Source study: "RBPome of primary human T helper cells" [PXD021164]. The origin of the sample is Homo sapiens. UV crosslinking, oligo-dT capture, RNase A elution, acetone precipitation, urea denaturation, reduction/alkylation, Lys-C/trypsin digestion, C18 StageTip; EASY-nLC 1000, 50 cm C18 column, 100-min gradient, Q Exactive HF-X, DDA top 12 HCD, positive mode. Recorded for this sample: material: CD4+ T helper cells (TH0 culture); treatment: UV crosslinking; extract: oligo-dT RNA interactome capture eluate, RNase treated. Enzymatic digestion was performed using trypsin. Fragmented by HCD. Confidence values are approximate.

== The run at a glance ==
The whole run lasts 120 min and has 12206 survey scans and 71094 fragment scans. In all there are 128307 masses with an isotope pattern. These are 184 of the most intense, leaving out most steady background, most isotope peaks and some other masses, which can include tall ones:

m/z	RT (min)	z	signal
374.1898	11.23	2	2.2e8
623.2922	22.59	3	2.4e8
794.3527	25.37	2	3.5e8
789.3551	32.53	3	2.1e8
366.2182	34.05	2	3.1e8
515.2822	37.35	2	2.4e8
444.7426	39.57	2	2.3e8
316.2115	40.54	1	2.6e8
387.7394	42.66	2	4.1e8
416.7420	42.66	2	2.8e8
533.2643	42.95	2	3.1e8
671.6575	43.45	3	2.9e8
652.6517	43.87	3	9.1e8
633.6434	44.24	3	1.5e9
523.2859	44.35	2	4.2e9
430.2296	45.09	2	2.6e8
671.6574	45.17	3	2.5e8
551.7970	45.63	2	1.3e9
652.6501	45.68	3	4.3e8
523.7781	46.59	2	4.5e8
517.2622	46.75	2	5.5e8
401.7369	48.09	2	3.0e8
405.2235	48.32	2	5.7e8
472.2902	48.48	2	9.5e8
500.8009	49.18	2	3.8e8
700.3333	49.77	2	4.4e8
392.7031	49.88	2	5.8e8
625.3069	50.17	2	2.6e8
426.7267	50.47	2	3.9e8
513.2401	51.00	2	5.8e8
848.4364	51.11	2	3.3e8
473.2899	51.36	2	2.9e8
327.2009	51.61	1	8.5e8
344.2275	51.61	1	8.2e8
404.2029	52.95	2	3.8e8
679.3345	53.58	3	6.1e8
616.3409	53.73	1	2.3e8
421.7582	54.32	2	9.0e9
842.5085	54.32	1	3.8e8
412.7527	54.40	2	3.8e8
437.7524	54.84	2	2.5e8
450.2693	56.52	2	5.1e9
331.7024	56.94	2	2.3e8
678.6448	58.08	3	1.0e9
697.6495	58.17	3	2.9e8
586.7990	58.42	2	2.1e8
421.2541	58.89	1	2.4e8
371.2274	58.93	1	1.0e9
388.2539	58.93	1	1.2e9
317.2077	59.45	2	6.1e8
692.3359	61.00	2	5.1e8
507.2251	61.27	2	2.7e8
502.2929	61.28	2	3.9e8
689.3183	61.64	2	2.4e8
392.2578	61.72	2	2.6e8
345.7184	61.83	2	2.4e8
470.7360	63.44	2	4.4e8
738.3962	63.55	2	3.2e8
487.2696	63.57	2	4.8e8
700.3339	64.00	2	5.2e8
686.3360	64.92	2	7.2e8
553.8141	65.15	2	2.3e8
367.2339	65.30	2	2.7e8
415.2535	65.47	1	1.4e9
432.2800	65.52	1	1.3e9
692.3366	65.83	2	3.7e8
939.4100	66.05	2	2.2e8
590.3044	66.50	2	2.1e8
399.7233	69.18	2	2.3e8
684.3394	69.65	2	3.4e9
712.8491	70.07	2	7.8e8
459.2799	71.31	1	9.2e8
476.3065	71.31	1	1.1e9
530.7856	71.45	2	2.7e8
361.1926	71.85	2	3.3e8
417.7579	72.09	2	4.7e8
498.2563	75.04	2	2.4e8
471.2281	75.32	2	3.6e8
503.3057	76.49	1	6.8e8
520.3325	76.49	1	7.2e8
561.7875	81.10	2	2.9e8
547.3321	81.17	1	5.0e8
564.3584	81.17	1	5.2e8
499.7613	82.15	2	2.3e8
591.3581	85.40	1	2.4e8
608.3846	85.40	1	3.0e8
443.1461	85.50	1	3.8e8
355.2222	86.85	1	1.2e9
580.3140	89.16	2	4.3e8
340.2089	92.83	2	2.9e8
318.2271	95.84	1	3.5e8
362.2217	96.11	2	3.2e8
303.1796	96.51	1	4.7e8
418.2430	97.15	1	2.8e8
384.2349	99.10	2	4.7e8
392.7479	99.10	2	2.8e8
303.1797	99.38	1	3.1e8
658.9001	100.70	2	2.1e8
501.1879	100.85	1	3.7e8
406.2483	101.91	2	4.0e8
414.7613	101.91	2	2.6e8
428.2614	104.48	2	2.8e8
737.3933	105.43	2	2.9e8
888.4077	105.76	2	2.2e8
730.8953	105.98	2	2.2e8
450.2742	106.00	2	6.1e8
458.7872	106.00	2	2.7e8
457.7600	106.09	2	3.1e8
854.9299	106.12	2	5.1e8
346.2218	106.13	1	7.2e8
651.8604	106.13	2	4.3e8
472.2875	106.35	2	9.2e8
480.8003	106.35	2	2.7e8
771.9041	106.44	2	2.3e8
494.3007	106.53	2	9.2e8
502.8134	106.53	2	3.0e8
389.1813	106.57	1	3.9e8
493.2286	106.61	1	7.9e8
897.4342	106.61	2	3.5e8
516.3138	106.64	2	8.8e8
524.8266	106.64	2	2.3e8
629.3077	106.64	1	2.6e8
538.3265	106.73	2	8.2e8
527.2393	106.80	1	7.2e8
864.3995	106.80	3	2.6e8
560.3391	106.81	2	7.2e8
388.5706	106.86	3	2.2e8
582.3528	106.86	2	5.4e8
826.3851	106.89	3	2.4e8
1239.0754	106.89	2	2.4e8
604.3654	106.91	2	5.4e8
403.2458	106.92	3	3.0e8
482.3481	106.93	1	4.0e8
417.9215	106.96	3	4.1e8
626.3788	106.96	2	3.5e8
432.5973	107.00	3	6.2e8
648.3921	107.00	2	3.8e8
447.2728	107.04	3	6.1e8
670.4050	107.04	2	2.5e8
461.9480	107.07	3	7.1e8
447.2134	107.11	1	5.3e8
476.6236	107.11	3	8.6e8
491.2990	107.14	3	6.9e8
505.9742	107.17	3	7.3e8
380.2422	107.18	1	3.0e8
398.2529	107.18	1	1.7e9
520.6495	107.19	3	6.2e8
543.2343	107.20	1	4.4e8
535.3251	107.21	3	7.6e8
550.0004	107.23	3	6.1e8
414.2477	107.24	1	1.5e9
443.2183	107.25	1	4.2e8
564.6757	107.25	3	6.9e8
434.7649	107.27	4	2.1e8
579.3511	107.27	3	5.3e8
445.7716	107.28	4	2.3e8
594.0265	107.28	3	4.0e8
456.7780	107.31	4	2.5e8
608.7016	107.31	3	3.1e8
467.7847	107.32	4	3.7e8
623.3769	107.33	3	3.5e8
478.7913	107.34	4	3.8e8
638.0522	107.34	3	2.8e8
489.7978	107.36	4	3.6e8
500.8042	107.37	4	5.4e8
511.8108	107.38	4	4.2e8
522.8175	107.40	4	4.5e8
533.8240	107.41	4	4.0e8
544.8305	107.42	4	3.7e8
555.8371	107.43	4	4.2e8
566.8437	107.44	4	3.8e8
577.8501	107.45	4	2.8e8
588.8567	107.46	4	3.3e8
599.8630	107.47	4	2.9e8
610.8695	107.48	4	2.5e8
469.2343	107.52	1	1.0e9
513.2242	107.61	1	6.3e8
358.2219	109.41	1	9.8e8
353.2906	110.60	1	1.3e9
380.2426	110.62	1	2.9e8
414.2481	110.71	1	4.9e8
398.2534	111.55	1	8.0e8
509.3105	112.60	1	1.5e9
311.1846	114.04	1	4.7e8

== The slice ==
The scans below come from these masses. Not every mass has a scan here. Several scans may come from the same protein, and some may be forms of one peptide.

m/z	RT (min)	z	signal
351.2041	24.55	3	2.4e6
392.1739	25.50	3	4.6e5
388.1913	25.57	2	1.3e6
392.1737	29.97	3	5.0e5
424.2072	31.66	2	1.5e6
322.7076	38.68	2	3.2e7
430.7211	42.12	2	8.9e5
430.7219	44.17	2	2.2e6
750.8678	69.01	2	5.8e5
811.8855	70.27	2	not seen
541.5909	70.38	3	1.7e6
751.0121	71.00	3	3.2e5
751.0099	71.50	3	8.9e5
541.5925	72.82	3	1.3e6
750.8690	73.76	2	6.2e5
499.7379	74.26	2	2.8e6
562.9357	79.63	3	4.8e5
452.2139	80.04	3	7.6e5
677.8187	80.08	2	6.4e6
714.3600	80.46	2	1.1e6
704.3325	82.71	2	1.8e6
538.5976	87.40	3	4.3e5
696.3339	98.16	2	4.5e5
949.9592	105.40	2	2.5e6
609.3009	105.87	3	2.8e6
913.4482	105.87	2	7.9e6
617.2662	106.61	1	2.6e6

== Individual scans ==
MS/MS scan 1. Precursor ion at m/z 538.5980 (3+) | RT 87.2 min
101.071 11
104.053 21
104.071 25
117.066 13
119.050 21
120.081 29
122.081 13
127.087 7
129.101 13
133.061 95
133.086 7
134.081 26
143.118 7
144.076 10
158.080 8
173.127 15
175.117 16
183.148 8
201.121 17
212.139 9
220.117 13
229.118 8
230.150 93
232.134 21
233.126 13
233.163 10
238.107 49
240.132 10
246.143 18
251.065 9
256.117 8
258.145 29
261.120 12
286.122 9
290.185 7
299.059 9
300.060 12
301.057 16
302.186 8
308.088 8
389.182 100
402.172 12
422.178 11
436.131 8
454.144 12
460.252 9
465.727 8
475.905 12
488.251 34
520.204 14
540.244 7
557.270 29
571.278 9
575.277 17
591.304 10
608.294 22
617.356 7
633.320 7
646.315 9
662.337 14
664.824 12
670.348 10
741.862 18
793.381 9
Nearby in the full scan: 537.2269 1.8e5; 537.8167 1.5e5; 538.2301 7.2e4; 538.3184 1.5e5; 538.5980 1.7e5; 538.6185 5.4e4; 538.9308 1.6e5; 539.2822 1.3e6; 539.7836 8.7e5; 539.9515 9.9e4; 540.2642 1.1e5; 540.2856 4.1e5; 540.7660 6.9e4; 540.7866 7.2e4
What it could be:
1. MGPLGLDHMASSIER, probability 90%
Protein: Heterogeneous nuclear ribonucleoprotein M (HNRNPM, P52272)
Fragment ions: 104.053 = imm(M), 175.117 = y1, 286.122 = b3, 465.727 = y8²⁺, 475.905 = y13³⁺, 571.278 = y10-NH3²⁺, 591.304 = y5, 608.294 = y11²⁺, 662.337 = y6, 664.824 = y12²⁺, 741.862 = y14²⁺, 793.381 = y7

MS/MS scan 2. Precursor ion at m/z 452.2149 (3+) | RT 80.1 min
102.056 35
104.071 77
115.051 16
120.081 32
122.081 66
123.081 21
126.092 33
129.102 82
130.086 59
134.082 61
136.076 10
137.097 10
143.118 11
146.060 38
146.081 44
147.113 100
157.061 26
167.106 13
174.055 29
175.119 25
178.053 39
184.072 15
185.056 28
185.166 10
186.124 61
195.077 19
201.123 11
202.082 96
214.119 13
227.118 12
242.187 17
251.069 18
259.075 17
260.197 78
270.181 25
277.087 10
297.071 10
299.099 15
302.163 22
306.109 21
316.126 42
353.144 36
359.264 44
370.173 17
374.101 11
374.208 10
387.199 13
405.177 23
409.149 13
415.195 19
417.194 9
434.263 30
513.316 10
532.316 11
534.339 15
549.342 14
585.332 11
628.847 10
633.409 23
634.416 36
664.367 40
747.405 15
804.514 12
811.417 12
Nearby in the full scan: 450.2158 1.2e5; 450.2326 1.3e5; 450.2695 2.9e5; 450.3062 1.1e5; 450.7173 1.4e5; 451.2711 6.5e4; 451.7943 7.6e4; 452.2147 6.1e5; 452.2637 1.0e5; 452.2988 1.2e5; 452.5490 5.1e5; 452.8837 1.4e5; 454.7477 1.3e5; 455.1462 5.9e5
What it could be:
1. SNNVEM(+15.99)DW(+3.99)VLK, probability 90%
Protein: Heterogeneous nuclear ribonucleoprotein H (HNRNPH1, P31943)
Fragment ions: 102.056 = imm(E), 129.102 = y1-H2O, 130.086 = y1-NH3, 147.113 = y1, 184.072 = b2-H2O, 185.056 = b2-NH3, 202.082 = b2, 242.187 = y2-H2O, 260.197 = y2, 299.099 = b3-NH3, 316.126 = b3, 359.264 = y3, 387.199 = a4, 405.177 = int(DW(+3.99)V), 415.195 = b4, 532.316 = y4-NH3, 549.342 = y4, 664.367 = y5, 747.405 = y6-CH4SO

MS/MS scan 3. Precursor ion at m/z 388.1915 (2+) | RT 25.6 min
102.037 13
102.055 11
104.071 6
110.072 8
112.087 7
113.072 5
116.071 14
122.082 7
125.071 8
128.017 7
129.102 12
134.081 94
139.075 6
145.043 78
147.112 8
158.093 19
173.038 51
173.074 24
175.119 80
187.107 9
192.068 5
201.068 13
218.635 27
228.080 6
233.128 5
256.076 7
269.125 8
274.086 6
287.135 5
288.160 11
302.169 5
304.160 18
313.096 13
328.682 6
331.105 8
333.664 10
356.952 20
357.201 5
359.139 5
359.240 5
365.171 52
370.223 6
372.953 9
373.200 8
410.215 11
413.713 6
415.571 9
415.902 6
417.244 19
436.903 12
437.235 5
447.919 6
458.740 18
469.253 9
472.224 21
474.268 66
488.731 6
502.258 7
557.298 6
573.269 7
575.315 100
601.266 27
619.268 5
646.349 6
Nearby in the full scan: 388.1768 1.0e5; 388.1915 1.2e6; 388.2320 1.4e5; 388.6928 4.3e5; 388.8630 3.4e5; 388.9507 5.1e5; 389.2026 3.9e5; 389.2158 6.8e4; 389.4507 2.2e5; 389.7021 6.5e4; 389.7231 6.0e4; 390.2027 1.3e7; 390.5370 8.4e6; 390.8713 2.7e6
What it could be: not identified

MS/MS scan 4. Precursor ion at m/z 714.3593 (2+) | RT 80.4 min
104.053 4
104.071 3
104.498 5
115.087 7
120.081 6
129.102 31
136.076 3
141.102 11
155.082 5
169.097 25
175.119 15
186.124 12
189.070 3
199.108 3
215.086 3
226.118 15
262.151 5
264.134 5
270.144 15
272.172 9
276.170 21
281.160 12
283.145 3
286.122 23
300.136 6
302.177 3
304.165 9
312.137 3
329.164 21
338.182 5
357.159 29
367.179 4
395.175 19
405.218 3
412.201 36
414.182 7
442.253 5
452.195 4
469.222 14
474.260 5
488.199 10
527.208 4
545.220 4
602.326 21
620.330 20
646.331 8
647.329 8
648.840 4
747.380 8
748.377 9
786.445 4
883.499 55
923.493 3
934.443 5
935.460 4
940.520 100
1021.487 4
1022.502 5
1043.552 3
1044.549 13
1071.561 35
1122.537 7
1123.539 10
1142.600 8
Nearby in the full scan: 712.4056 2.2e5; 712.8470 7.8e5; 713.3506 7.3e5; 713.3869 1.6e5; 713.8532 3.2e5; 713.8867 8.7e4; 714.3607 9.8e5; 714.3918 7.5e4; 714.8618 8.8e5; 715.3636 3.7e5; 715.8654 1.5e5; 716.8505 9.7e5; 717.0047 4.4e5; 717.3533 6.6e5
What it could be:
1. MGPAMGPALGAGIER, probability 99%
Protein: Heterogeneous nuclear ribonucleoprotein M (HNRNPM, P52272)
Fragment ions: 104.053 = imm(M), 141.102 = int(PA-CO), 155.082 = int(GP), 169.097 = int(PA), 175.119 = y1, 189.070 = b2, 226.118 = int(GPA), 286.122 = b3, 300.136 = int(PAM), 304.165 = y2, 329.164 = a4, 357.159 = b4, 442.253 = y9²⁺, 488.199 = b5, 527.208 = b6-H2O, 545.220 = b6, 602.326 = y6, 620.330 = y13²⁺, 648.840 = y14²⁺, 786.445 = y8, 883.499 = y9, 923.493 = y10-NH3, 940.520 = y10, 1071.561 = y11, 1142.600 = y12

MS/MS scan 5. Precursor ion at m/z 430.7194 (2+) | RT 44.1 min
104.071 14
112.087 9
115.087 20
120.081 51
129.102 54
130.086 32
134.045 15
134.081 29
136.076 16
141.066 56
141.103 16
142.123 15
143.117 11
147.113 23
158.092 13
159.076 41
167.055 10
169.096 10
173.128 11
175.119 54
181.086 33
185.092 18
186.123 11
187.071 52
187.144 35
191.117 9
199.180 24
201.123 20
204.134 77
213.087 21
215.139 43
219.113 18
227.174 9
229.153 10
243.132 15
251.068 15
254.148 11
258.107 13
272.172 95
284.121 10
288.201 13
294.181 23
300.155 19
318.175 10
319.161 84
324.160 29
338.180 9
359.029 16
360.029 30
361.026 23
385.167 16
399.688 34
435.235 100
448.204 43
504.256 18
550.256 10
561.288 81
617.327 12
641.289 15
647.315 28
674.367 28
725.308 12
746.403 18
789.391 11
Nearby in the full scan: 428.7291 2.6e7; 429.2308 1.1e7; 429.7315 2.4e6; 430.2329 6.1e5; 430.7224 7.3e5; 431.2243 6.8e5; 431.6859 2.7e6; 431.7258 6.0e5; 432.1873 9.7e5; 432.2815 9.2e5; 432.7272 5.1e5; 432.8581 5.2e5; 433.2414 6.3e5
What it could be:
1. ADILED(+57.02)K, probability 75%
Protein: Heterogeneous nuclear ribonucleoprotein M (HNRNPM, P52272), if the peptide is right
Fragment ions: 129.102 = y1-H2O, 130.086 = y1-NH3, 147.113 = y1, 159.076 = a2, 187.071 = b2, 300.155 = b3, 319.161 = y2, 448.204 = y3, 561.288 = y4, 674.367 = y5, 789.391 = y6

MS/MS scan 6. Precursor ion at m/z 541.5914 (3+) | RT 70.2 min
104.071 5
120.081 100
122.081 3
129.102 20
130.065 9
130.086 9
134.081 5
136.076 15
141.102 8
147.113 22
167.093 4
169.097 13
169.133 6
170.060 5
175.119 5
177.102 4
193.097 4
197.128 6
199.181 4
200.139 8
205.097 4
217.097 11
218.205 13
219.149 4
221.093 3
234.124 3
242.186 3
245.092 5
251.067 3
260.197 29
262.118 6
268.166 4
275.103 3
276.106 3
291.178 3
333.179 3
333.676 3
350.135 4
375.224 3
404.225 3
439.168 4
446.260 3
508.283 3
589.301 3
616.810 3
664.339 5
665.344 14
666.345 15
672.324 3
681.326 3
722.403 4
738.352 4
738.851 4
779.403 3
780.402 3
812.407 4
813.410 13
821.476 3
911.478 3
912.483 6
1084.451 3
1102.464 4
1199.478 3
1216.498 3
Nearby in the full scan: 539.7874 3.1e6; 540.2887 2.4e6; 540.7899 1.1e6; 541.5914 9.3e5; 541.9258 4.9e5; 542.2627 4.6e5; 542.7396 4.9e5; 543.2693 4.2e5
What it could be:
1. FNEC(+57.02)GH(+57.02)VLYADIK, probability 70%
Protein: Heterogeneous nuclear ribonucleoprotein M (HNRNPM, P52272), if the peptide is right
Fragment ions: 120.081 = imm(F), 129.102 = y1-H2O, 130.086 = y1-NH3, 136.076 = imm(Y), 147.113 = y1, 234.124 = a2, 242.186 = y2-H2O, 245.092 = b2-NH3, 260.197 = y2, 262.118 = b2, 350.135 = int(YAD), 375.224 = y3, 446.260 = y4, 508.283 = y8²⁺, 616.810 = y10²⁺, 672.324 = y11-H2O²⁺, 681.326 = y11²⁺, 722.403 = y6, 738.352 = y12²⁺, 738.851 = y12²⁺+i, 821.476 = y7

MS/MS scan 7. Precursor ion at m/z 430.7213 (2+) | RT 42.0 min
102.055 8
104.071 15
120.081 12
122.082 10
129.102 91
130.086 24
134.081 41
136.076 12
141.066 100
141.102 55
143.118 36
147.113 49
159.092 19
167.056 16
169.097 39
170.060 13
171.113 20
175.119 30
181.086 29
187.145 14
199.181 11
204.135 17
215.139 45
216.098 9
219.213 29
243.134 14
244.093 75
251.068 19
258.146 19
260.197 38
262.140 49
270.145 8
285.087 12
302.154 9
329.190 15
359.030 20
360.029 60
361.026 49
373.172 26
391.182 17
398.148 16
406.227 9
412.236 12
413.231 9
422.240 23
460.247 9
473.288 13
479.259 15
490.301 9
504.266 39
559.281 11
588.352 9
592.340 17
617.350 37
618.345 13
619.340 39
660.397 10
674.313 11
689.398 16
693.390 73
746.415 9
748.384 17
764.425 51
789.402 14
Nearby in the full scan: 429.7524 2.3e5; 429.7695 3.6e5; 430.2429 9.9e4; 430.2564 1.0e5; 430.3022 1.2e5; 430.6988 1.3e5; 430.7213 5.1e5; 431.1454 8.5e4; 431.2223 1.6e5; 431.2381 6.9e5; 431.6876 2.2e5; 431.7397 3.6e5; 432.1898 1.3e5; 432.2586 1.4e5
What it could be:
1. AD(+57.02)ILEDK, probability 55%
2. (+57.02)-ADILEDK, probability 35%
Too few site-determining ions to place the modification firmly.
Protein: Heterogeneous nuclear ribonucleoprotein M (HNRNPM, P52272)
Fragment ions, taking the likeliest candidate: 102.055 = imm(E), 129.102 = y1-H2O, 130.086 = y1-NH3, 147.113 = y1, 216.098 = a2, 244.093 = b2, 262.140 = y2, 373.172 = y3-H2O, 391.182 = y3, 504.266 = y4, 617.350 = y5, 789.402 = y6

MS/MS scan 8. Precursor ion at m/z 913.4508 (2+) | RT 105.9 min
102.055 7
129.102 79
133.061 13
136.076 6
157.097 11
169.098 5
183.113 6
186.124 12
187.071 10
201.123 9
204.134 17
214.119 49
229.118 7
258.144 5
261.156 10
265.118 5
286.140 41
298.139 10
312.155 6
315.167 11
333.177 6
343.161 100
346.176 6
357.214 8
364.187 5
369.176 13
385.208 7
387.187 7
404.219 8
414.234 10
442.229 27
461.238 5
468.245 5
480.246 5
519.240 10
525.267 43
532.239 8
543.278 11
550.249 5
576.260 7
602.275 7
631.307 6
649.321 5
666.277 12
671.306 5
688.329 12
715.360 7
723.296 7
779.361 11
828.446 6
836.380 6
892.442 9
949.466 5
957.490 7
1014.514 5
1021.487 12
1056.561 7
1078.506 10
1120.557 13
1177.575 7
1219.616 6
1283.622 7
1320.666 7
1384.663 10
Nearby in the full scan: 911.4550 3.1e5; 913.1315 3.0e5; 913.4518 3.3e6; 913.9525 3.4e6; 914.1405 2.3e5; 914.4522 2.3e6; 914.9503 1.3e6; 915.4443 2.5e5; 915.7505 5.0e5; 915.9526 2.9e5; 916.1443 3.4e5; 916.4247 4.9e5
What it could be:
1. (+57.02)-VGEVTYVELLM(+15.99)DAEGK, probability 85%
Protein: Heterogeneous nuclear ribonucleoprotein M (HNRNPM, P52272)
Fragment ions: 102.055 = imm(E), 129.102 = a1, 136.076 = imm(Y), 157.097 = b1, 183.113 = int(VT-H2O), 186.124 = a2, 187.071 = int(GE), 201.123 = int(VT), 204.134 = y2, 214.119 = b2, 229.118 = int(EV), 265.118 = int(TY), 286.140 = int(GEV), 315.167 = a3, 333.177 = y3, 343.161 = b3, 346.176 = int(VTY-H2O), 364.187 = int(VTY), 387.187 = y4-NH3, 414.234 = a4, 442.229 = b4, 519.240 = y5, 525.267 = b5-H2O, 543.278 = b5, 602.275 = y6-CH4SO, 666.277 = y6, 688.329 = b6-H2O, 715.360 = y7-CH4SO, 779.361 = y7, 828.446 = y8-CH4SO, 892.442 = y8, 957.490 = y9-CH4SO, 1021.487 = y9, 1056.561 = y10-CH4SO, 1120.557 = y10, 1219.616 = y11-CH4SO, 1283.622 = y11, 1320.666 = y12-CH4SO, 1384.663 = y12

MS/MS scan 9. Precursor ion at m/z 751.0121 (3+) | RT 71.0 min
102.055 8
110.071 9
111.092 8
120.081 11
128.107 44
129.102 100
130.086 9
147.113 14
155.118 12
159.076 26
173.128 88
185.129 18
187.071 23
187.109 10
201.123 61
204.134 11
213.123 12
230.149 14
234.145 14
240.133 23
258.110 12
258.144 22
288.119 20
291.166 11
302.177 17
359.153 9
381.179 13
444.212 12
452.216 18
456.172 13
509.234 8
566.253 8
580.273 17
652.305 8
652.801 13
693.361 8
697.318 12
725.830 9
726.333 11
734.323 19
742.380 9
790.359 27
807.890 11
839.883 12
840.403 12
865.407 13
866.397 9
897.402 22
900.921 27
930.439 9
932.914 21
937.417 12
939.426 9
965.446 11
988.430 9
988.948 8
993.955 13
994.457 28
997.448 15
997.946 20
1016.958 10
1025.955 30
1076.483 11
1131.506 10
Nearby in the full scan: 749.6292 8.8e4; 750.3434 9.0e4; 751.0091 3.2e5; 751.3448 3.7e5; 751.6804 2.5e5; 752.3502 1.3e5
What it could be:
1. VTGEADVEFATHED(+57.02)AVAAM(+15.99)SK, probability 65%
Protein: Heterogeneous nuclear ribonucleoprotein H (HNRNPH1, P31943), if the peptide is right
Fragment ions: 102.055 = imm(E), 110.071 = imm(H), 120.081 = imm(F), 129.102 = y1-H2O, 130.086 = y1-NH3, 147.113 = y1, 159.076 = int(TG), 173.128 = a2, 187.071 = int(GE), 201.123 = b2, 230.149 = a3, 234.145 = y2, 240.133 = b3-H2O, 258.110 = int(GEA), 258.144 = b3, 288.119 = int(TGE), 359.153 = int(TGEA), 381.179 = y3, 452.216 = y4, 566.253 = y10²⁺, 652.305 = y12²⁺, 652.801 = y12²⁺+i, 693.361 = y7, 725.830 = y13²⁺, 726.333 = y13²⁺+i, 790.359 = y14²⁺, 807.890 = y15-CH4SO²⁺, 839.883 = y15²⁺, 865.407 = y8, 897.402 = y16²⁺, 900.921 = y17-CH4SO²⁺, 932.914 = y17²⁺, 965.446 = y18-CH4SO²⁺, 988.430 = y18-H2O²⁺, 988.948 = y18-NH3²⁺, 993.955 = y19-CH4SO²⁺, 994.457 = y9, 997.448 = y18²⁺, 997.946 = y18²⁺+i, 1016.958 = y19-H2O²⁺, 1025.955 = y19²⁺, 1076.483 = y20²⁺, 1131.506 = y10

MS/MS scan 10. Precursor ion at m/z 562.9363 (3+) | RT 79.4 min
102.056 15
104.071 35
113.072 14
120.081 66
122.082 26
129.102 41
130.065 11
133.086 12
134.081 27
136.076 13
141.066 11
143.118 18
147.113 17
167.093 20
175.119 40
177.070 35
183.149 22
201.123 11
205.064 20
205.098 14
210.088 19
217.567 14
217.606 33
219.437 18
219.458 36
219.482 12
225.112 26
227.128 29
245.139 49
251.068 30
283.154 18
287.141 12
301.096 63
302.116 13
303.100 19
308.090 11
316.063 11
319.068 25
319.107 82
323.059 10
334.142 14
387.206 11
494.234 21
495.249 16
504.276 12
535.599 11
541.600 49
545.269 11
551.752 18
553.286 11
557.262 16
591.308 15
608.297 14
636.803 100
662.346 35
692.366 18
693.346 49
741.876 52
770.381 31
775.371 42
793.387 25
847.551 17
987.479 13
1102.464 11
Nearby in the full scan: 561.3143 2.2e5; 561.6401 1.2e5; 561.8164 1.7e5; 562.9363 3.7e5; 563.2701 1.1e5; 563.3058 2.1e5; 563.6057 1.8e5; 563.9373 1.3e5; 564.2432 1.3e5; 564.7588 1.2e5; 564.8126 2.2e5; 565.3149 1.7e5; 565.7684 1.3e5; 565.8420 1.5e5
Relative to scan 1, this peptide measures about 73.01 Da heavier. Recurring here: scan 1's y1, y5, y6 and y7.
What it could be:
1. M(+15.99)GPLGLDH(+57.02)MASSIER, probability 90%
Protein: Heterogeneous nuclear ribonucleoprotein M (HNRNPM, P52272)
Fragment ions: 102.056 = imm(E), 141.066 = b2-CH4SO, 175.119 = y1, 177.070 = a2, 205.064 = b2, 302.116 = b3, 494.234 = y8²⁺, 504.276 = y4, 541.600 = p-CH4SO³⁺, 551.752 = y9²⁺, 557.262 = p-NH3³⁺, 591.308 = y5, 608.297 = y10²⁺, 636.803 = y11²⁺, 662.346 = y6, 693.346 = y12²⁺, 741.876 = y13²⁺, 770.381 = y14²⁺, 775.371 = y7-H2O, 793.387 = y7, 987.479 = y8

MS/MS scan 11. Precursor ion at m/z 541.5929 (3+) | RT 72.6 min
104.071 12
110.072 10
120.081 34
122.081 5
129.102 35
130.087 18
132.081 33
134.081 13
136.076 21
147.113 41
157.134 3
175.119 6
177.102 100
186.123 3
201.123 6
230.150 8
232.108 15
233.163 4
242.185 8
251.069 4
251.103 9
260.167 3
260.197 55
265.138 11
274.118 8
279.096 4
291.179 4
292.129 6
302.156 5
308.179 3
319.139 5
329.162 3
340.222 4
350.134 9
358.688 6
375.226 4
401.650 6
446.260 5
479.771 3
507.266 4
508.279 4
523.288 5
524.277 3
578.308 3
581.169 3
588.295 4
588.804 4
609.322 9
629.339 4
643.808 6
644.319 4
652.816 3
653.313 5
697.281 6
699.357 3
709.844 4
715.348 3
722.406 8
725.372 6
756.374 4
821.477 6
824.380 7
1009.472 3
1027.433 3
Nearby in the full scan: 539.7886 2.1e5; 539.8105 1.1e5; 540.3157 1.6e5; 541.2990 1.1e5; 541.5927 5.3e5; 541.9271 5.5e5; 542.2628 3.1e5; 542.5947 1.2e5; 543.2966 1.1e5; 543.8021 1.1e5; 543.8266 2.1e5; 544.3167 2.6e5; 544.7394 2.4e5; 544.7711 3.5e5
What it could be:
1. (+57.02)-FNEC(+57.02)GHVLYADIK, probability 90%
Protein: Heterogeneous nuclear ribonucleoprotein M (HNRNPM, P52272)
Fragment ions: 110.072 = imm(H), 120.081 = imm(F), 129.102 = y1-H2O, 130.087 = y1-NH3, 136.076 = imm(Y), 147.113 = y1, 177.102 = a1, 242.185 = y2-H2O, 260.197 = y2, 319.139 = b2, 350.134 = int(YAD), 375.226 = y3, 401.650 = b6²⁺, 446.260 = y4, 479.771 = y8²⁺, 508.279 = y9²⁺, 588.295 = y10²⁺, 609.322 = y5, 643.808 = y11-H2O²⁺, 652.816 = y11²⁺, 653.313 = y11²⁺+i, 709.844 = y12²⁺, 722.406 = y6, 821.477 = y7

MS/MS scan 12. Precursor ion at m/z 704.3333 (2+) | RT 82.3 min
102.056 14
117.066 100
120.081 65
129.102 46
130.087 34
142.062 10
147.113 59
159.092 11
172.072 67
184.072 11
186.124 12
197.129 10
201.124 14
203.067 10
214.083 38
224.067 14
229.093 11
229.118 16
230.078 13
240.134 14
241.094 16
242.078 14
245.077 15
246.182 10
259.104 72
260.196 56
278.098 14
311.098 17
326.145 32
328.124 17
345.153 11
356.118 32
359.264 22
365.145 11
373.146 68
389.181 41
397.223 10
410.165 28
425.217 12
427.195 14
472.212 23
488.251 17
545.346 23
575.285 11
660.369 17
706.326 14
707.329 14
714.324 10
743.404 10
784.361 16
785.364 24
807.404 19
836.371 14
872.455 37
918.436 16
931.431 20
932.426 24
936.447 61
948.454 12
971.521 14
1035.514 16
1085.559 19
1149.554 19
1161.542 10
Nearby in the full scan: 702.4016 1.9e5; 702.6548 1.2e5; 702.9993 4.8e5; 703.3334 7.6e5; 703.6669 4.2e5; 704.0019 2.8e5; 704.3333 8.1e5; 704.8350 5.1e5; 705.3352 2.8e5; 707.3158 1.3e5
Relative to scan 2, this peptide measures about 53.03 Da heavier. Shared peaks include scan 2's y1, y2 and y3.
What it could be:
1. (+57.02)-SNNVEM(+15.99)DWVLK, probability 65%
Protein: Heterogeneous nuclear ribonucleoprotein H (HNRNPH1, P31943), if the peptide is right
Fragment ions: 102.056 = imm(E), 117.066 = a1, 129.102 = y1-H2O, 130.087 = y1-NH3, 147.113 = y1, 159.092 = imm(W), 201.124 = int(VE-CO), 229.093 = int(NN), 229.118 = int(VE), 241.094 = b2-H2O, 242.078 = b2-NH3, 259.104 = b2, 260.196 = y2, 345.153 = a3, 356.118 = b3-NH3, 359.264 = y3, 373.146 = b3, 472.212 = b4, 545.346 = y4, 575.285 = y9²⁺, 660.369 = y5, 743.404 = y6-CH4SO, 807.404 = y6, 872.455 = y7-CH4SO, 918.436 = y7-H2O, 936.447 = y7, 971.521 = y8-CH4SO, 1035.514 = y8, 1085.559 = y9-CH4SO, 1149.554 = y9

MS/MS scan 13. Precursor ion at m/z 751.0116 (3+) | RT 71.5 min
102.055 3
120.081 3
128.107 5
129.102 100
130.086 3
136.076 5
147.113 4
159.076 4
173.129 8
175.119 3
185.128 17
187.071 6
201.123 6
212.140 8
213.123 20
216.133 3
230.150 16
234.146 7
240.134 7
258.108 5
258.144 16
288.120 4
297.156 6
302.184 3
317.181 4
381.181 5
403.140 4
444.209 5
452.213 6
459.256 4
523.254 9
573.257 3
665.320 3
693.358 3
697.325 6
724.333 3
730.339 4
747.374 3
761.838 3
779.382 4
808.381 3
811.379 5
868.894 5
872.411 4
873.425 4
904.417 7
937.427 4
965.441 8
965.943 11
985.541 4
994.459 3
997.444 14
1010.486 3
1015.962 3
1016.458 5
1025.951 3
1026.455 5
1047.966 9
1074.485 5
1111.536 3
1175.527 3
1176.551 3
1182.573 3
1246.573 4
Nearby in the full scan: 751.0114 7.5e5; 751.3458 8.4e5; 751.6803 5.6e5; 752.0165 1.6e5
What it could be:
1. (+57.02)-VTGEADVEFATHEDAVAAM(+15.99)SK, probability 60%
2. VTGE(+57.02)ADVEFATHEDAVAAM(+15.99)SK, probability 10%
Too few site-determining ions to place the modification firmly.
Protein: Heterogeneous nuclear ribonucleoprotein H (HNRNPH1, P31943), if the peptide is right
Fragment ions, taking the likeliest candidate: 102.055 = imm(E), 120.081 = imm(F), 129.102 = a1, 130.086 = y1-NH3, 147.113 = y1, 159.076 = int(TG), 187.071 = int(GE), 216.133 = y2-H2O, 230.150 = a2, 234.146 = y2, 240.134 = b2-H2O, 258.108 = int(GEA), 258.144 = b2, 288.120 = int(TGE), 297.156 = b3-H2O, 317.181 = y3-CH4SO, 381.181 = y3, 444.209 = b4, 452.213 = y4, 459.256 = y5-CH4SO, 523.254 = y5, 693.358 = y7, 697.325 = y13²⁺, 761.838 = y14²⁺, 779.382 = y15-CH4SO²⁺, 808.381 = y8, 811.379 = y15²⁺, 868.894 = y16²⁺, 872.411 = y17-CH4SO²⁺, 873.425 = y9-CH4SO, 904.417 = y17²⁺, 937.427 = y9, 965.441 = y19-CH4SO²⁺, 965.943 = y19-CH4SO²⁺+i, 997.444 = y19²⁺, 1010.486 = y10-CH4SO, 1015.962 = y20-CH4SO²⁺, 1016.458 = y20-CH4SO²⁺+i, 1047.966 = y20²⁺, 1074.485 = y10, 1111.536 = y11-CH4SO, 1175.527 = y11, 1182.573 = y12-CH4SO, 1246.573 = y12

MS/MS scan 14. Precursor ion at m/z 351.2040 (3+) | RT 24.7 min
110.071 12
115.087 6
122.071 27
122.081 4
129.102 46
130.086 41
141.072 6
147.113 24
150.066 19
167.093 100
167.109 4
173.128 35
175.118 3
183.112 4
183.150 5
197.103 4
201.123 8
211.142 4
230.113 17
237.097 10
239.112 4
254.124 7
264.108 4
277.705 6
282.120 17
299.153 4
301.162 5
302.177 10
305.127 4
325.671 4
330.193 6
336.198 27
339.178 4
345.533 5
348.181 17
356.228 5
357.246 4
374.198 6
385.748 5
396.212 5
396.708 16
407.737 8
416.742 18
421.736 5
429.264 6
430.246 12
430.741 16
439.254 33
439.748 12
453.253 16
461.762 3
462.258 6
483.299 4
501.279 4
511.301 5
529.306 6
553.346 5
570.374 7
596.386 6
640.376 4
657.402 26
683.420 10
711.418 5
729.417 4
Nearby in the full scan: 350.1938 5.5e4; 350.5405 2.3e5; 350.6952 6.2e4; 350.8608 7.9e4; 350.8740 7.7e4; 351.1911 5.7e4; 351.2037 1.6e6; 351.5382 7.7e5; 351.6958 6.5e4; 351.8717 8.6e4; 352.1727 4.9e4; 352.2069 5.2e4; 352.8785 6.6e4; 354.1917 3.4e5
What it could be:
1. H(+57.02)SLSGRPLK, probability 50%
2. (+57.02)-HSLSGRPLK, probability 40%
Too few site-determining ions to place the modification firmly.
Protein: Heterogeneous nuclear ribonucleoprotein M (HNRNPM, P52272)
Fragment ions, taking the likeliest candidate: 110.071 = imm(H), 129.102 = y1-H2O, 130.086 = y1-NH3, 147.113 = y1, 167.093 = a1, 173.128 = int(SL-CO), 183.112 = int(SL-H2O), 201.123 = int(SL), 254.124 = a2, 264.108 = b2-H2O, 282.120 = b2, 301.162 = int(SGR), 339.178 = b6-H2O²⁺, 345.533 = p-NH3³⁺, 348.181 = b6²⁺, 357.246 = y3, 385.748 = y7²⁺, 396.708 = b7²⁺, 429.264 = y8²⁺, 453.253 = b8²⁺, 553.346 = y5-NH3, 570.374 = y5, 640.376 = y6-NH3, 657.402 = y6

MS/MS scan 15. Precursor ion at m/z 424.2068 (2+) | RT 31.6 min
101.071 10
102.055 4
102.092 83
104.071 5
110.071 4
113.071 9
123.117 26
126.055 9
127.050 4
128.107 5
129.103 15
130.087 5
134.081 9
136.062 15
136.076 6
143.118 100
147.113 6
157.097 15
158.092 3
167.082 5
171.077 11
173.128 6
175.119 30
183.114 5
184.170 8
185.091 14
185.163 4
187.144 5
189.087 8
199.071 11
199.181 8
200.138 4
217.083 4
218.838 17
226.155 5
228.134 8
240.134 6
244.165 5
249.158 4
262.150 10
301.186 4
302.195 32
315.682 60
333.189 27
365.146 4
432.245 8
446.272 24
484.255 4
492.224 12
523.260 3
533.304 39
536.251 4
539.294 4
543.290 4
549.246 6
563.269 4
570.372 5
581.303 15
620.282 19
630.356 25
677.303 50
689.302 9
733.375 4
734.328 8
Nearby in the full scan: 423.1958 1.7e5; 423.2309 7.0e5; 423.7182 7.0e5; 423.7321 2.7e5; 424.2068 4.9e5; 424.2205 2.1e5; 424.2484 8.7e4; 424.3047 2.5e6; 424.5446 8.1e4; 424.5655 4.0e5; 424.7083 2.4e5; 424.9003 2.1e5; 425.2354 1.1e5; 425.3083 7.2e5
What it could be:
1. LGGAGME(+57.02)R, probability 40%
2. (+57.02)-LGGAGMER, probability 30%
Too few site-determining ions to place the modification firmly.
Protein: Heterogeneous nuclear ribonucleoprotein M (HNRNPM, P52272), if the peptide is right
Fragment ions, taking the likeliest candidate: 143.118 = a2, 158.092 = y1-NH3, 175.119 = y1, 200.138 = a3, 228.134 = b3, 492.224 = y3, 549.246 = y4, 620.282 = y5, 677.303 = y6, 734.328 = y7

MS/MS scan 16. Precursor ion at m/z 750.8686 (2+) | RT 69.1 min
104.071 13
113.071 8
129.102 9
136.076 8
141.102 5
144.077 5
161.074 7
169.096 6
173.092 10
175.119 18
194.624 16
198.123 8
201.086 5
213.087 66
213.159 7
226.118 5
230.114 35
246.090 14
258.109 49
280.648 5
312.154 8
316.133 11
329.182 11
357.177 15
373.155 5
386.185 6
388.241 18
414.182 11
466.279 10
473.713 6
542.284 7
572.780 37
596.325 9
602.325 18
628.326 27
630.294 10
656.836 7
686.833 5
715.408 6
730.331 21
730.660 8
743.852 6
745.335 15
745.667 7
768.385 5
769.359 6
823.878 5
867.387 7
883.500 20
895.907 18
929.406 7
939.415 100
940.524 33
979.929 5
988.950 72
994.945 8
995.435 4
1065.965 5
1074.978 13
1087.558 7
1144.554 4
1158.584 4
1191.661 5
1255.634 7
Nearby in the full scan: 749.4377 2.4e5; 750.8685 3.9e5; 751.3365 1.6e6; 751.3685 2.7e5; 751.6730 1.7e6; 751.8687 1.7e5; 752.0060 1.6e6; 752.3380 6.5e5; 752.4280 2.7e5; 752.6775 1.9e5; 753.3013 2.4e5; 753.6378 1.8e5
Relative to scan 4, the neutral mass is about 73.02 Da heavier. Recurring here: scan 4's y1, y6, y9 and y10. Moved by the same mass, divided by the ion's charge: that scan's y13²⁺ to 656.836 (y14²⁺ here).
What it could be:
1. (+57.02)-MGPAM(+15.99)GPALGAGIER, probability 85%
Protein: Heterogeneous nuclear ribonucleoprotein M (HNRNPM, P52272)
Fragment ions: 161.074 = a1, 175.119 = y1, 246.090 = b2, 386.185 = a4, 414.182 = b4, 596.325 = y13-CH4SO²⁺, 602.325 = y6, 628.326 = y13²⁺, 656.836 = y14²⁺, 715.408 = y7, 883.500 = y9, 940.524 = y10, 1087.558 = y11, 1158.584 = y12, 1255.634 = y13

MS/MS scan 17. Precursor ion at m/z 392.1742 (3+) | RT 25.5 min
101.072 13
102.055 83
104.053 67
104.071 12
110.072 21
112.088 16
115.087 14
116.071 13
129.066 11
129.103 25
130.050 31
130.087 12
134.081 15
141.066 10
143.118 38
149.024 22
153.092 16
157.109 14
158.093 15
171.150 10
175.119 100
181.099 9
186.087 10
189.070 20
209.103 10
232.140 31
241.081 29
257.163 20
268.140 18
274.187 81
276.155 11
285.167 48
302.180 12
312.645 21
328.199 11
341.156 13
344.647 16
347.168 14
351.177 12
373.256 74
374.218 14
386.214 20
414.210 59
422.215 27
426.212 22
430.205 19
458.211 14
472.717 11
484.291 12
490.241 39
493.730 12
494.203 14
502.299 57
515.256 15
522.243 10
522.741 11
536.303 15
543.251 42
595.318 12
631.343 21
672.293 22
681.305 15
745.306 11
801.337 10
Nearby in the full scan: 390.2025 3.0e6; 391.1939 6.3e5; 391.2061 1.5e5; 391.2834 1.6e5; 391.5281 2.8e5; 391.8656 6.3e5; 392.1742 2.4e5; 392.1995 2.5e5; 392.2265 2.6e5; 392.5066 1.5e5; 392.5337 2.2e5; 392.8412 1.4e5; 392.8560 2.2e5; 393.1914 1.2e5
What it could be:
1. MGAGLGH(+57.02)GM(+15.99)DR, probability 60%
2. MGAGLGHGM(+15.99)D(+57.02)R, probability 15%
Too few site-determining ions to place the modification firmly.
Protein: Heterogeneous nuclear ribonucleoprotein M (HNRNPM, P52272), if the peptide is right
Fragment ions, taking the likeliest candidate: 104.053 = imm(M), 110.072 = imm(H), 112.088 = imm(R-NH3), 157.109 = y1-H2O, 158.093 = y1-NH3, 175.119 = y1, 186.087 = int(GAG), 189.070 = b2, 312.645 = y5-CH4SO²⁺, 341.156 = b7²⁺, 344.647 = y5²⁺, 422.215 = int(GLGH(+57.02)), 426.212 = y8-CH4SO²⁺, 430.205 = y4-CH4SO, 458.211 = y8²⁺, 490.241 = y10-CH4SO²⁺, 493.730 = y9²⁺, 494.203 = y4, 522.243 = y10²⁺, 522.741 = y10²⁺+i, 681.305 = b7, 745.306 = y6

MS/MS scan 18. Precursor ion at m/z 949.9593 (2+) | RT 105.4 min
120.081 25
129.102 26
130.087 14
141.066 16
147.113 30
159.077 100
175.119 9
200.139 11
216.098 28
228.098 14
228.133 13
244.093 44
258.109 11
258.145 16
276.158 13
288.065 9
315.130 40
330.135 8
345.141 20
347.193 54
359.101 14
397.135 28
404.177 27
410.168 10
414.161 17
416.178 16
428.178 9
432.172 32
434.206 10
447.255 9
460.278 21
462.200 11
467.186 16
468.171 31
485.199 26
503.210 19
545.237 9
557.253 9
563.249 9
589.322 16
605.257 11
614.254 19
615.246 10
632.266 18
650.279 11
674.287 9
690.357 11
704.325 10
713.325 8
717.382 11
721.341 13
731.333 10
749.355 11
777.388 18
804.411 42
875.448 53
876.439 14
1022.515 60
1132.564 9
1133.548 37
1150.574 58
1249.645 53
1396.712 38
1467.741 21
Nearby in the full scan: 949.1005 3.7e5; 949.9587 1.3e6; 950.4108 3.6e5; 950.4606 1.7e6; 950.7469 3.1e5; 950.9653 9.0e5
What it could be:
1. STGE(+57.02)AFVQFASQEIAEK, probability 75%
Protein: Heterogeneous nuclear ribonucleoprotein H (HNRNPH1, P31943) (or a close relative), if the peptide is right
Fragment ions: 120.081 = imm(F), 129.102 = y1-H2O, 130.087 = y1-NH3, 141.066 = int(TG-H2O), 147.113 = y1, 159.077 = int(TG), 200.139 = int(VQ-CO), 216.098 = int(SQ), 228.098 = b3-H2O, 228.133 = int(VQ), 244.093 = int(GE(+57.02)), 258.109 = int(E(+57.02)A), 258.145 = y2-H2O, 276.158 = y2, 315.130 = int(GE(+57.02)A), 345.141 = int(TGE(+57.02)), 347.193 = y3, 404.177 = a4, 414.161 = b4-H2O, 416.178 = int(TGE(+57.02)A), 432.172 = b4, 434.206 = int(QFAS), 460.278 = y4, 462.200 = int(GE(+57.02)AF), 485.199 = b5-H2O, 503.210 = b5, 589.322 = y5, 632.266 = b6-H2O, 650.279 = b6, 717.382 = y6, 731.333 = b7-H2O, 749.355 = b7, 804.411 = y7, 875.448 = y8, 1022.515 = y9, 1132.564 = y10-H2O, 1133.548 = y10-NH3, 1150.574 = y10, 1249.645 = y11, 1396.712 = y12, 1467.741 = y13

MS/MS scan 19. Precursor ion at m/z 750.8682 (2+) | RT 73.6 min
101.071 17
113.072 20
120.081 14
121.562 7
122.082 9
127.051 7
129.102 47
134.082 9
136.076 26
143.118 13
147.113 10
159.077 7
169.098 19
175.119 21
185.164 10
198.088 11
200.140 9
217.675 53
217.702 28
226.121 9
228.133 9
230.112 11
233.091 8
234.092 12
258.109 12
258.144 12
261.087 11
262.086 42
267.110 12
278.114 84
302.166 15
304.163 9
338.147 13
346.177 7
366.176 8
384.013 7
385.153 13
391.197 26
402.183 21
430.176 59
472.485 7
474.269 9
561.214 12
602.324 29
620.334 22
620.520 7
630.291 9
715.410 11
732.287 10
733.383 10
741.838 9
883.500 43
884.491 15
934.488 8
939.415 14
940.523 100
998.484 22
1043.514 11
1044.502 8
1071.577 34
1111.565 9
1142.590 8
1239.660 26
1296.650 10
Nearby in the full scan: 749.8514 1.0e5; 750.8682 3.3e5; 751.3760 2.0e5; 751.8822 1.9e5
The same precursor as scan 16, but 5 min later. A modification may sit on another residue here, which would move the fragments between the two sites. The peaks in common include scan 16's y1, y6, y7, y9 and y10.
What it could be:
1. (+57.02)-M(+15.99)GPAMGPALGAGIER, probability 85%
Protein: Heterogeneous nuclear ribonucleoprotein M (HNRNPM, P52272)
Fragment ions: 175.119 = y1, 198.088 = b2-CH4SO, 226.121 = int(GPA), 234.092 = a2, 262.086 = b2, 304.163 = y2, 366.176 = b4-CH4SO, 402.183 = a4, 430.176 = b4, 474.269 = y4, 561.214 = b5, 602.324 = y6, 620.334 = y13²⁺, 715.410 = y7, 883.500 = y9, 940.523 = y10, 1071.577 = y11, 1142.590 = y12, 1239.660 = y13, 1296.650 = y14

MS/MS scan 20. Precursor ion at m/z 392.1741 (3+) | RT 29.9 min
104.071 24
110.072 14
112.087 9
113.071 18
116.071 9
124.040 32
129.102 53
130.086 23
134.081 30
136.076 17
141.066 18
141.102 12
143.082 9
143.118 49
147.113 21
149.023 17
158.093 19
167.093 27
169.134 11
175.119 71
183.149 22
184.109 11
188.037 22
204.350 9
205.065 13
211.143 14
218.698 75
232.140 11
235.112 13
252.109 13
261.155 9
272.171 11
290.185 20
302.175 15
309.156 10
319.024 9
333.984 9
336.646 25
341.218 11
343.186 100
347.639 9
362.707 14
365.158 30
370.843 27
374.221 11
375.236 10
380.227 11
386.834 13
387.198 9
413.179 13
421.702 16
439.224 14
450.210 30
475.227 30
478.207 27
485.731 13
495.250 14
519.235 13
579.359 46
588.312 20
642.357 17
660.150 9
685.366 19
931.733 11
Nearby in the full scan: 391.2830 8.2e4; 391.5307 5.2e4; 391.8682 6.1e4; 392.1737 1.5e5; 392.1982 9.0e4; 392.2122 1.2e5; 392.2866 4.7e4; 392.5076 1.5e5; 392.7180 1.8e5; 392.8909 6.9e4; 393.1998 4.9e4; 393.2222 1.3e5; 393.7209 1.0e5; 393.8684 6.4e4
What it could be:
1. M(+15.99)GAGLGH(+57.02)GMDR, probability 70%
Protein: Heterogeneous nuclear ribonucleoprotein M (HNRNPM, P52272), if the peptide is right
Fragment ions: 110.072 = imm(H), 112.087 = imm(R-NH3), 141.066 = b2-CH4SO, 158.093 = y1-NH3, 175.119 = y1, 205.065 = b2, 336.646 = y5²⁺, 365.158 = y6²⁺, 370.843 = p-CH4SO³⁺, 421.702 = y7²⁺, 450.210 = y8²⁺, 478.207 = y4, 485.731 = y9²⁺

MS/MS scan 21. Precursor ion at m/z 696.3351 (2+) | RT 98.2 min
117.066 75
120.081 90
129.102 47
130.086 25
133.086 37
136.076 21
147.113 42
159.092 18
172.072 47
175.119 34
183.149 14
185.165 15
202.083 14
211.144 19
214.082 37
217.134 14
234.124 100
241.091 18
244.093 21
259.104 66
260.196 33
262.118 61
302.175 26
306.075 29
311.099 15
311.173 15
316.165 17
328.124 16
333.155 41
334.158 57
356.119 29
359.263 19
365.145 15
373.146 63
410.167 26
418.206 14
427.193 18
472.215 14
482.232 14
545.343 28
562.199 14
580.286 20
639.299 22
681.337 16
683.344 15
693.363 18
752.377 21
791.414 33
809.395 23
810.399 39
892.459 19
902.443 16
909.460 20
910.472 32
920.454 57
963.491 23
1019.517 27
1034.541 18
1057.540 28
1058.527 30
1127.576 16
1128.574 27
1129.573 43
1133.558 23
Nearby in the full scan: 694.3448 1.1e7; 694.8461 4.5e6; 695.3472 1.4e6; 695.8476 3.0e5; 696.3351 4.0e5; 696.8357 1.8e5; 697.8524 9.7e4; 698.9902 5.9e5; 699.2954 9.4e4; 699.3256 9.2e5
Against scan 2, the neutral mass is about 37.03 Da heavier. Shared peaks include scan 2's y1, y2 and y3.
What it could be:
1. (+57.02)-SNNVEMDWVLK, probability 75%
Protein: Heterogeneous nuclear ribonucleoprotein H (HNRNPH1, P31943), if the peptide is right
Fragment ions: 117.066 = a1, 129.102 = y1-H2O, 130.086 = y1-NH3, 147.113 = y1, 159.092 = imm(W), 241.091 = b2-H2O, 259.104 = b2, 260.196 = y2, 356.119 = b3-NH3, 359.263 = y3, 373.146 = b3, 472.215 = b4, 545.343 = y4, 562.199 = int(EMDW), 791.414 = y6, 902.443 = y7-H2O, 920.454 = y7, 1019.517 = y8, 1133.558 = y9

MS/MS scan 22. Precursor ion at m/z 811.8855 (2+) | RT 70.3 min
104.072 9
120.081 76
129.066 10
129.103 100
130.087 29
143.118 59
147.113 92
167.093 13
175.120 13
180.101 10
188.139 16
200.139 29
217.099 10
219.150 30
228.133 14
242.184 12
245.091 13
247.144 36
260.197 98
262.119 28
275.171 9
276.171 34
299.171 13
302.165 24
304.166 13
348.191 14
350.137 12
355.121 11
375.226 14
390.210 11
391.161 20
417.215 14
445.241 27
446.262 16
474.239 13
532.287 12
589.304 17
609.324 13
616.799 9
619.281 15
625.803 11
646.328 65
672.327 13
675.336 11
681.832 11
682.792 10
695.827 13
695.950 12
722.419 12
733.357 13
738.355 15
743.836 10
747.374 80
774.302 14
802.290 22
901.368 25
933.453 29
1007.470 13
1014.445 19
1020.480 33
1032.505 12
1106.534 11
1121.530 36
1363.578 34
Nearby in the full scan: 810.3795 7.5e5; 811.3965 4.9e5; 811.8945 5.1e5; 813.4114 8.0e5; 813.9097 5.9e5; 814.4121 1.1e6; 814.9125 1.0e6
The same neutral mass as scan 11, in a different charge state, but 2 min earlier. A modification may sit on another residue here, which would move the fragments between the two sites. The peaks in common include scan 11's y1, y2, y3, y4, y5 and y6.
What it could be:
1. FNEC(+57.02)GH(+57.02)VLYADIK, probability 75%
Protein: Heterogeneous nuclear ribonucleoprotein M (HNRNPM, P52272), if the peptide is right
Fragment ions: 120.081 = imm(F), 129.103 = y1-H2O, 130.087 = y1-NH3, 147.113 = y1, 242.184 = y2-H2O, 245.091 = b2-NH3, 260.197 = y2, 262.119 = b2, 348.191 = int(LYA), 350.137 = int(YAD), 375.226 = y3, 391.161 = b3, 446.262 = y4, 609.324 = y5, 616.799 = y10²⁺, 672.327 = y11-H2O²⁺, 722.419 = y6, 738.355 = y12²⁺, 774.302 = a6, 802.290 = b6, 901.368 = b7, 1014.445 = b8, 1363.578 = b11

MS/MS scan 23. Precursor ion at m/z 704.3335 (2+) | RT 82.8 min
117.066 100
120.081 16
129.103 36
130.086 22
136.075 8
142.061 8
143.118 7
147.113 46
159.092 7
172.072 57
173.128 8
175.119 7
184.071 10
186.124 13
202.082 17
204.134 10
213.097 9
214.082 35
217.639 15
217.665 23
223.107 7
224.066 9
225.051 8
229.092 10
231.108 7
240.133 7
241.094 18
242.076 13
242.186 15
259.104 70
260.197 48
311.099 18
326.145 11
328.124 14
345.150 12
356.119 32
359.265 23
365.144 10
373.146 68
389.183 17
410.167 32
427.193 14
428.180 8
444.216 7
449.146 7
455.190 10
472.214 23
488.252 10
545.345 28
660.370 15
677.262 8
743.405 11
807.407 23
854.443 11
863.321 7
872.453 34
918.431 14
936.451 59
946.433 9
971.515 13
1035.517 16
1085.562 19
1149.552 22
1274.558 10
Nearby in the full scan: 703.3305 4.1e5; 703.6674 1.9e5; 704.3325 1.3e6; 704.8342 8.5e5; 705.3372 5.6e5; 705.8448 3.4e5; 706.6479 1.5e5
Against scan 2, the neutral mass is about 53.03 Da heavier. Recurring here: scan 2's y1, y2 and y3.
What it could be:
1. (+57.02)-SNNVEM(+15.99)DWVLK, probability 65%
Protein: Heterogeneous nuclear ribonucleoprotein H (HNRNPH1, P31943), if the peptide is right
Fragment ions: 117.066 = a1, 129.103 = y1-H2O, 130.086 = y1-NH3, 147.113 = y1, 159.092 = imm(W), 229.092 = int(NN), 231.108 = a2, 241.094 = b2-H2O, 242.076 = b2-NH3, 242.186 = y2-H2O, 259.104 = b2, 260.197 = y2, 345.150 = a3, 356.119 = b3-NH3, 359.265 = y3, 373.146 = b3, 449.146 = int(M(+15.99)DW), 455.190 = b4-NH3, 472.214 = b4, 545.345 = y4, 660.370 = y5, 743.405 = y6-CH4SO, 807.407 = y6, 863.321 = b7, 872.453 = y7-CH4SO, 918.431 = y7-H2O, 936.451 = y7, 971.515 = y8-CH4SO, 1035.517 = y8, 1085.562 = y9-CH4SO, 1149.552 = y9

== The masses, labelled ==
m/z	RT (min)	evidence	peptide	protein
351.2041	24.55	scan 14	H(+57.02)SLSGRPLK (site uncertain)	HNRNPM
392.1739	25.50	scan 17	MGAGLGH(+57.02)GM(+15.99)DR (uncertain)	HNRNPM, if the peptide is right
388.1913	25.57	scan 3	no label	-
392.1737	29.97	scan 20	M(+15.99)GAGLGH(+57.02)GMDR (uncertain)	HNRNPM, if the peptide is right
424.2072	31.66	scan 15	LGGAGME(+57.02)R (only a guess)	HNRNPM, if the peptide is right
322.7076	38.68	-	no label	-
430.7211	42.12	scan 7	AD(+57.02)ILEDK (site uncertain)	HNRNPM
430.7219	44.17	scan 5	ADILED(+57.02)K (uncertain)	HNRNPM, if the peptide is right
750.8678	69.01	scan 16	(+57.02)-MGPAM(+15.99)GPALGAGIER	HNRNPM
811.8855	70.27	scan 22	FNEC(+57.02)GH(+57.02)VLYADIK (uncertain)	HNRNPM, if the peptide is right
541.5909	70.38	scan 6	FNEC(+57.02)GH(+57.02)VLYADIK (uncertain)	HNRNPM, if the peptide is right
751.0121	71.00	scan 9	VTGEADVEFATHED(+57.02)AVAAM(+15.99)SK (uncertain)	HNRNPH1, if the peptide is right
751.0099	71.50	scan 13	(+57.02)-VTGEADVEFATHEDAVAAM(+15.99)SK (uncertain)	HNRNPH1, if the peptide is right
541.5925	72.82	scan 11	(+57.02)-FNEC(+57.02)GHVLYADIK	HNRNPM
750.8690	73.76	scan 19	(+57.02)-M(+15.99)GPAMGPALGAGIER	HNRNPM
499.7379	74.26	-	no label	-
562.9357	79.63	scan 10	M(+15.99)GPLGLDH(+57.02)MASSIER	HNRNPM
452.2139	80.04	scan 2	SNNVEM(+15.99)DW(+3.99)VLK	HNRNPH1
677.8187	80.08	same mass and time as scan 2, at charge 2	SNNVEM(+15.99)DW(+3.99)VLK	HNRNPH1
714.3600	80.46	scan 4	MGPAMGPALGAGIER	HNRNPM
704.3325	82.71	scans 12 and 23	(+57.02)-SNNVEM(+15.99)DWVLK (uncertain)	HNRNPH1, if the peptide is right
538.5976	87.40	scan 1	MGPLGLDHMASSIER	HNRNPM
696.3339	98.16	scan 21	(+57.02)-SNNVEMDWVLK (uncertain)	HNRNPH1, if the peptide is right
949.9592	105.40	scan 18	STGE(+57.02)AFVQFASQEIAEK (uncertain)	HNRNPH1 (or a close relative), if the peptide is right
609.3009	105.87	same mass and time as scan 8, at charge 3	(+57.02)-VGEVTYVELLM(+15.99)DAEGK	HNRNPM
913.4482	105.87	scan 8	(+57.02)-VGEVTYVELLM(+15.99)DAEGK	HNRNPM
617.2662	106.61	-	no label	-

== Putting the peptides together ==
- Scans 1, 4, 7, 8, 10, 11, 14, 16 and 19: 6 peptides of Heterogeneous nuclear ribonucleoprotein M (HNRNPM, P52272). These scans cover residues 95-110, 135-143, 233-239, 457-471, 592-606 and 673-685 of its 730 residues. Scans 5, 6, 15, 17, 20 and 22 may belong here too.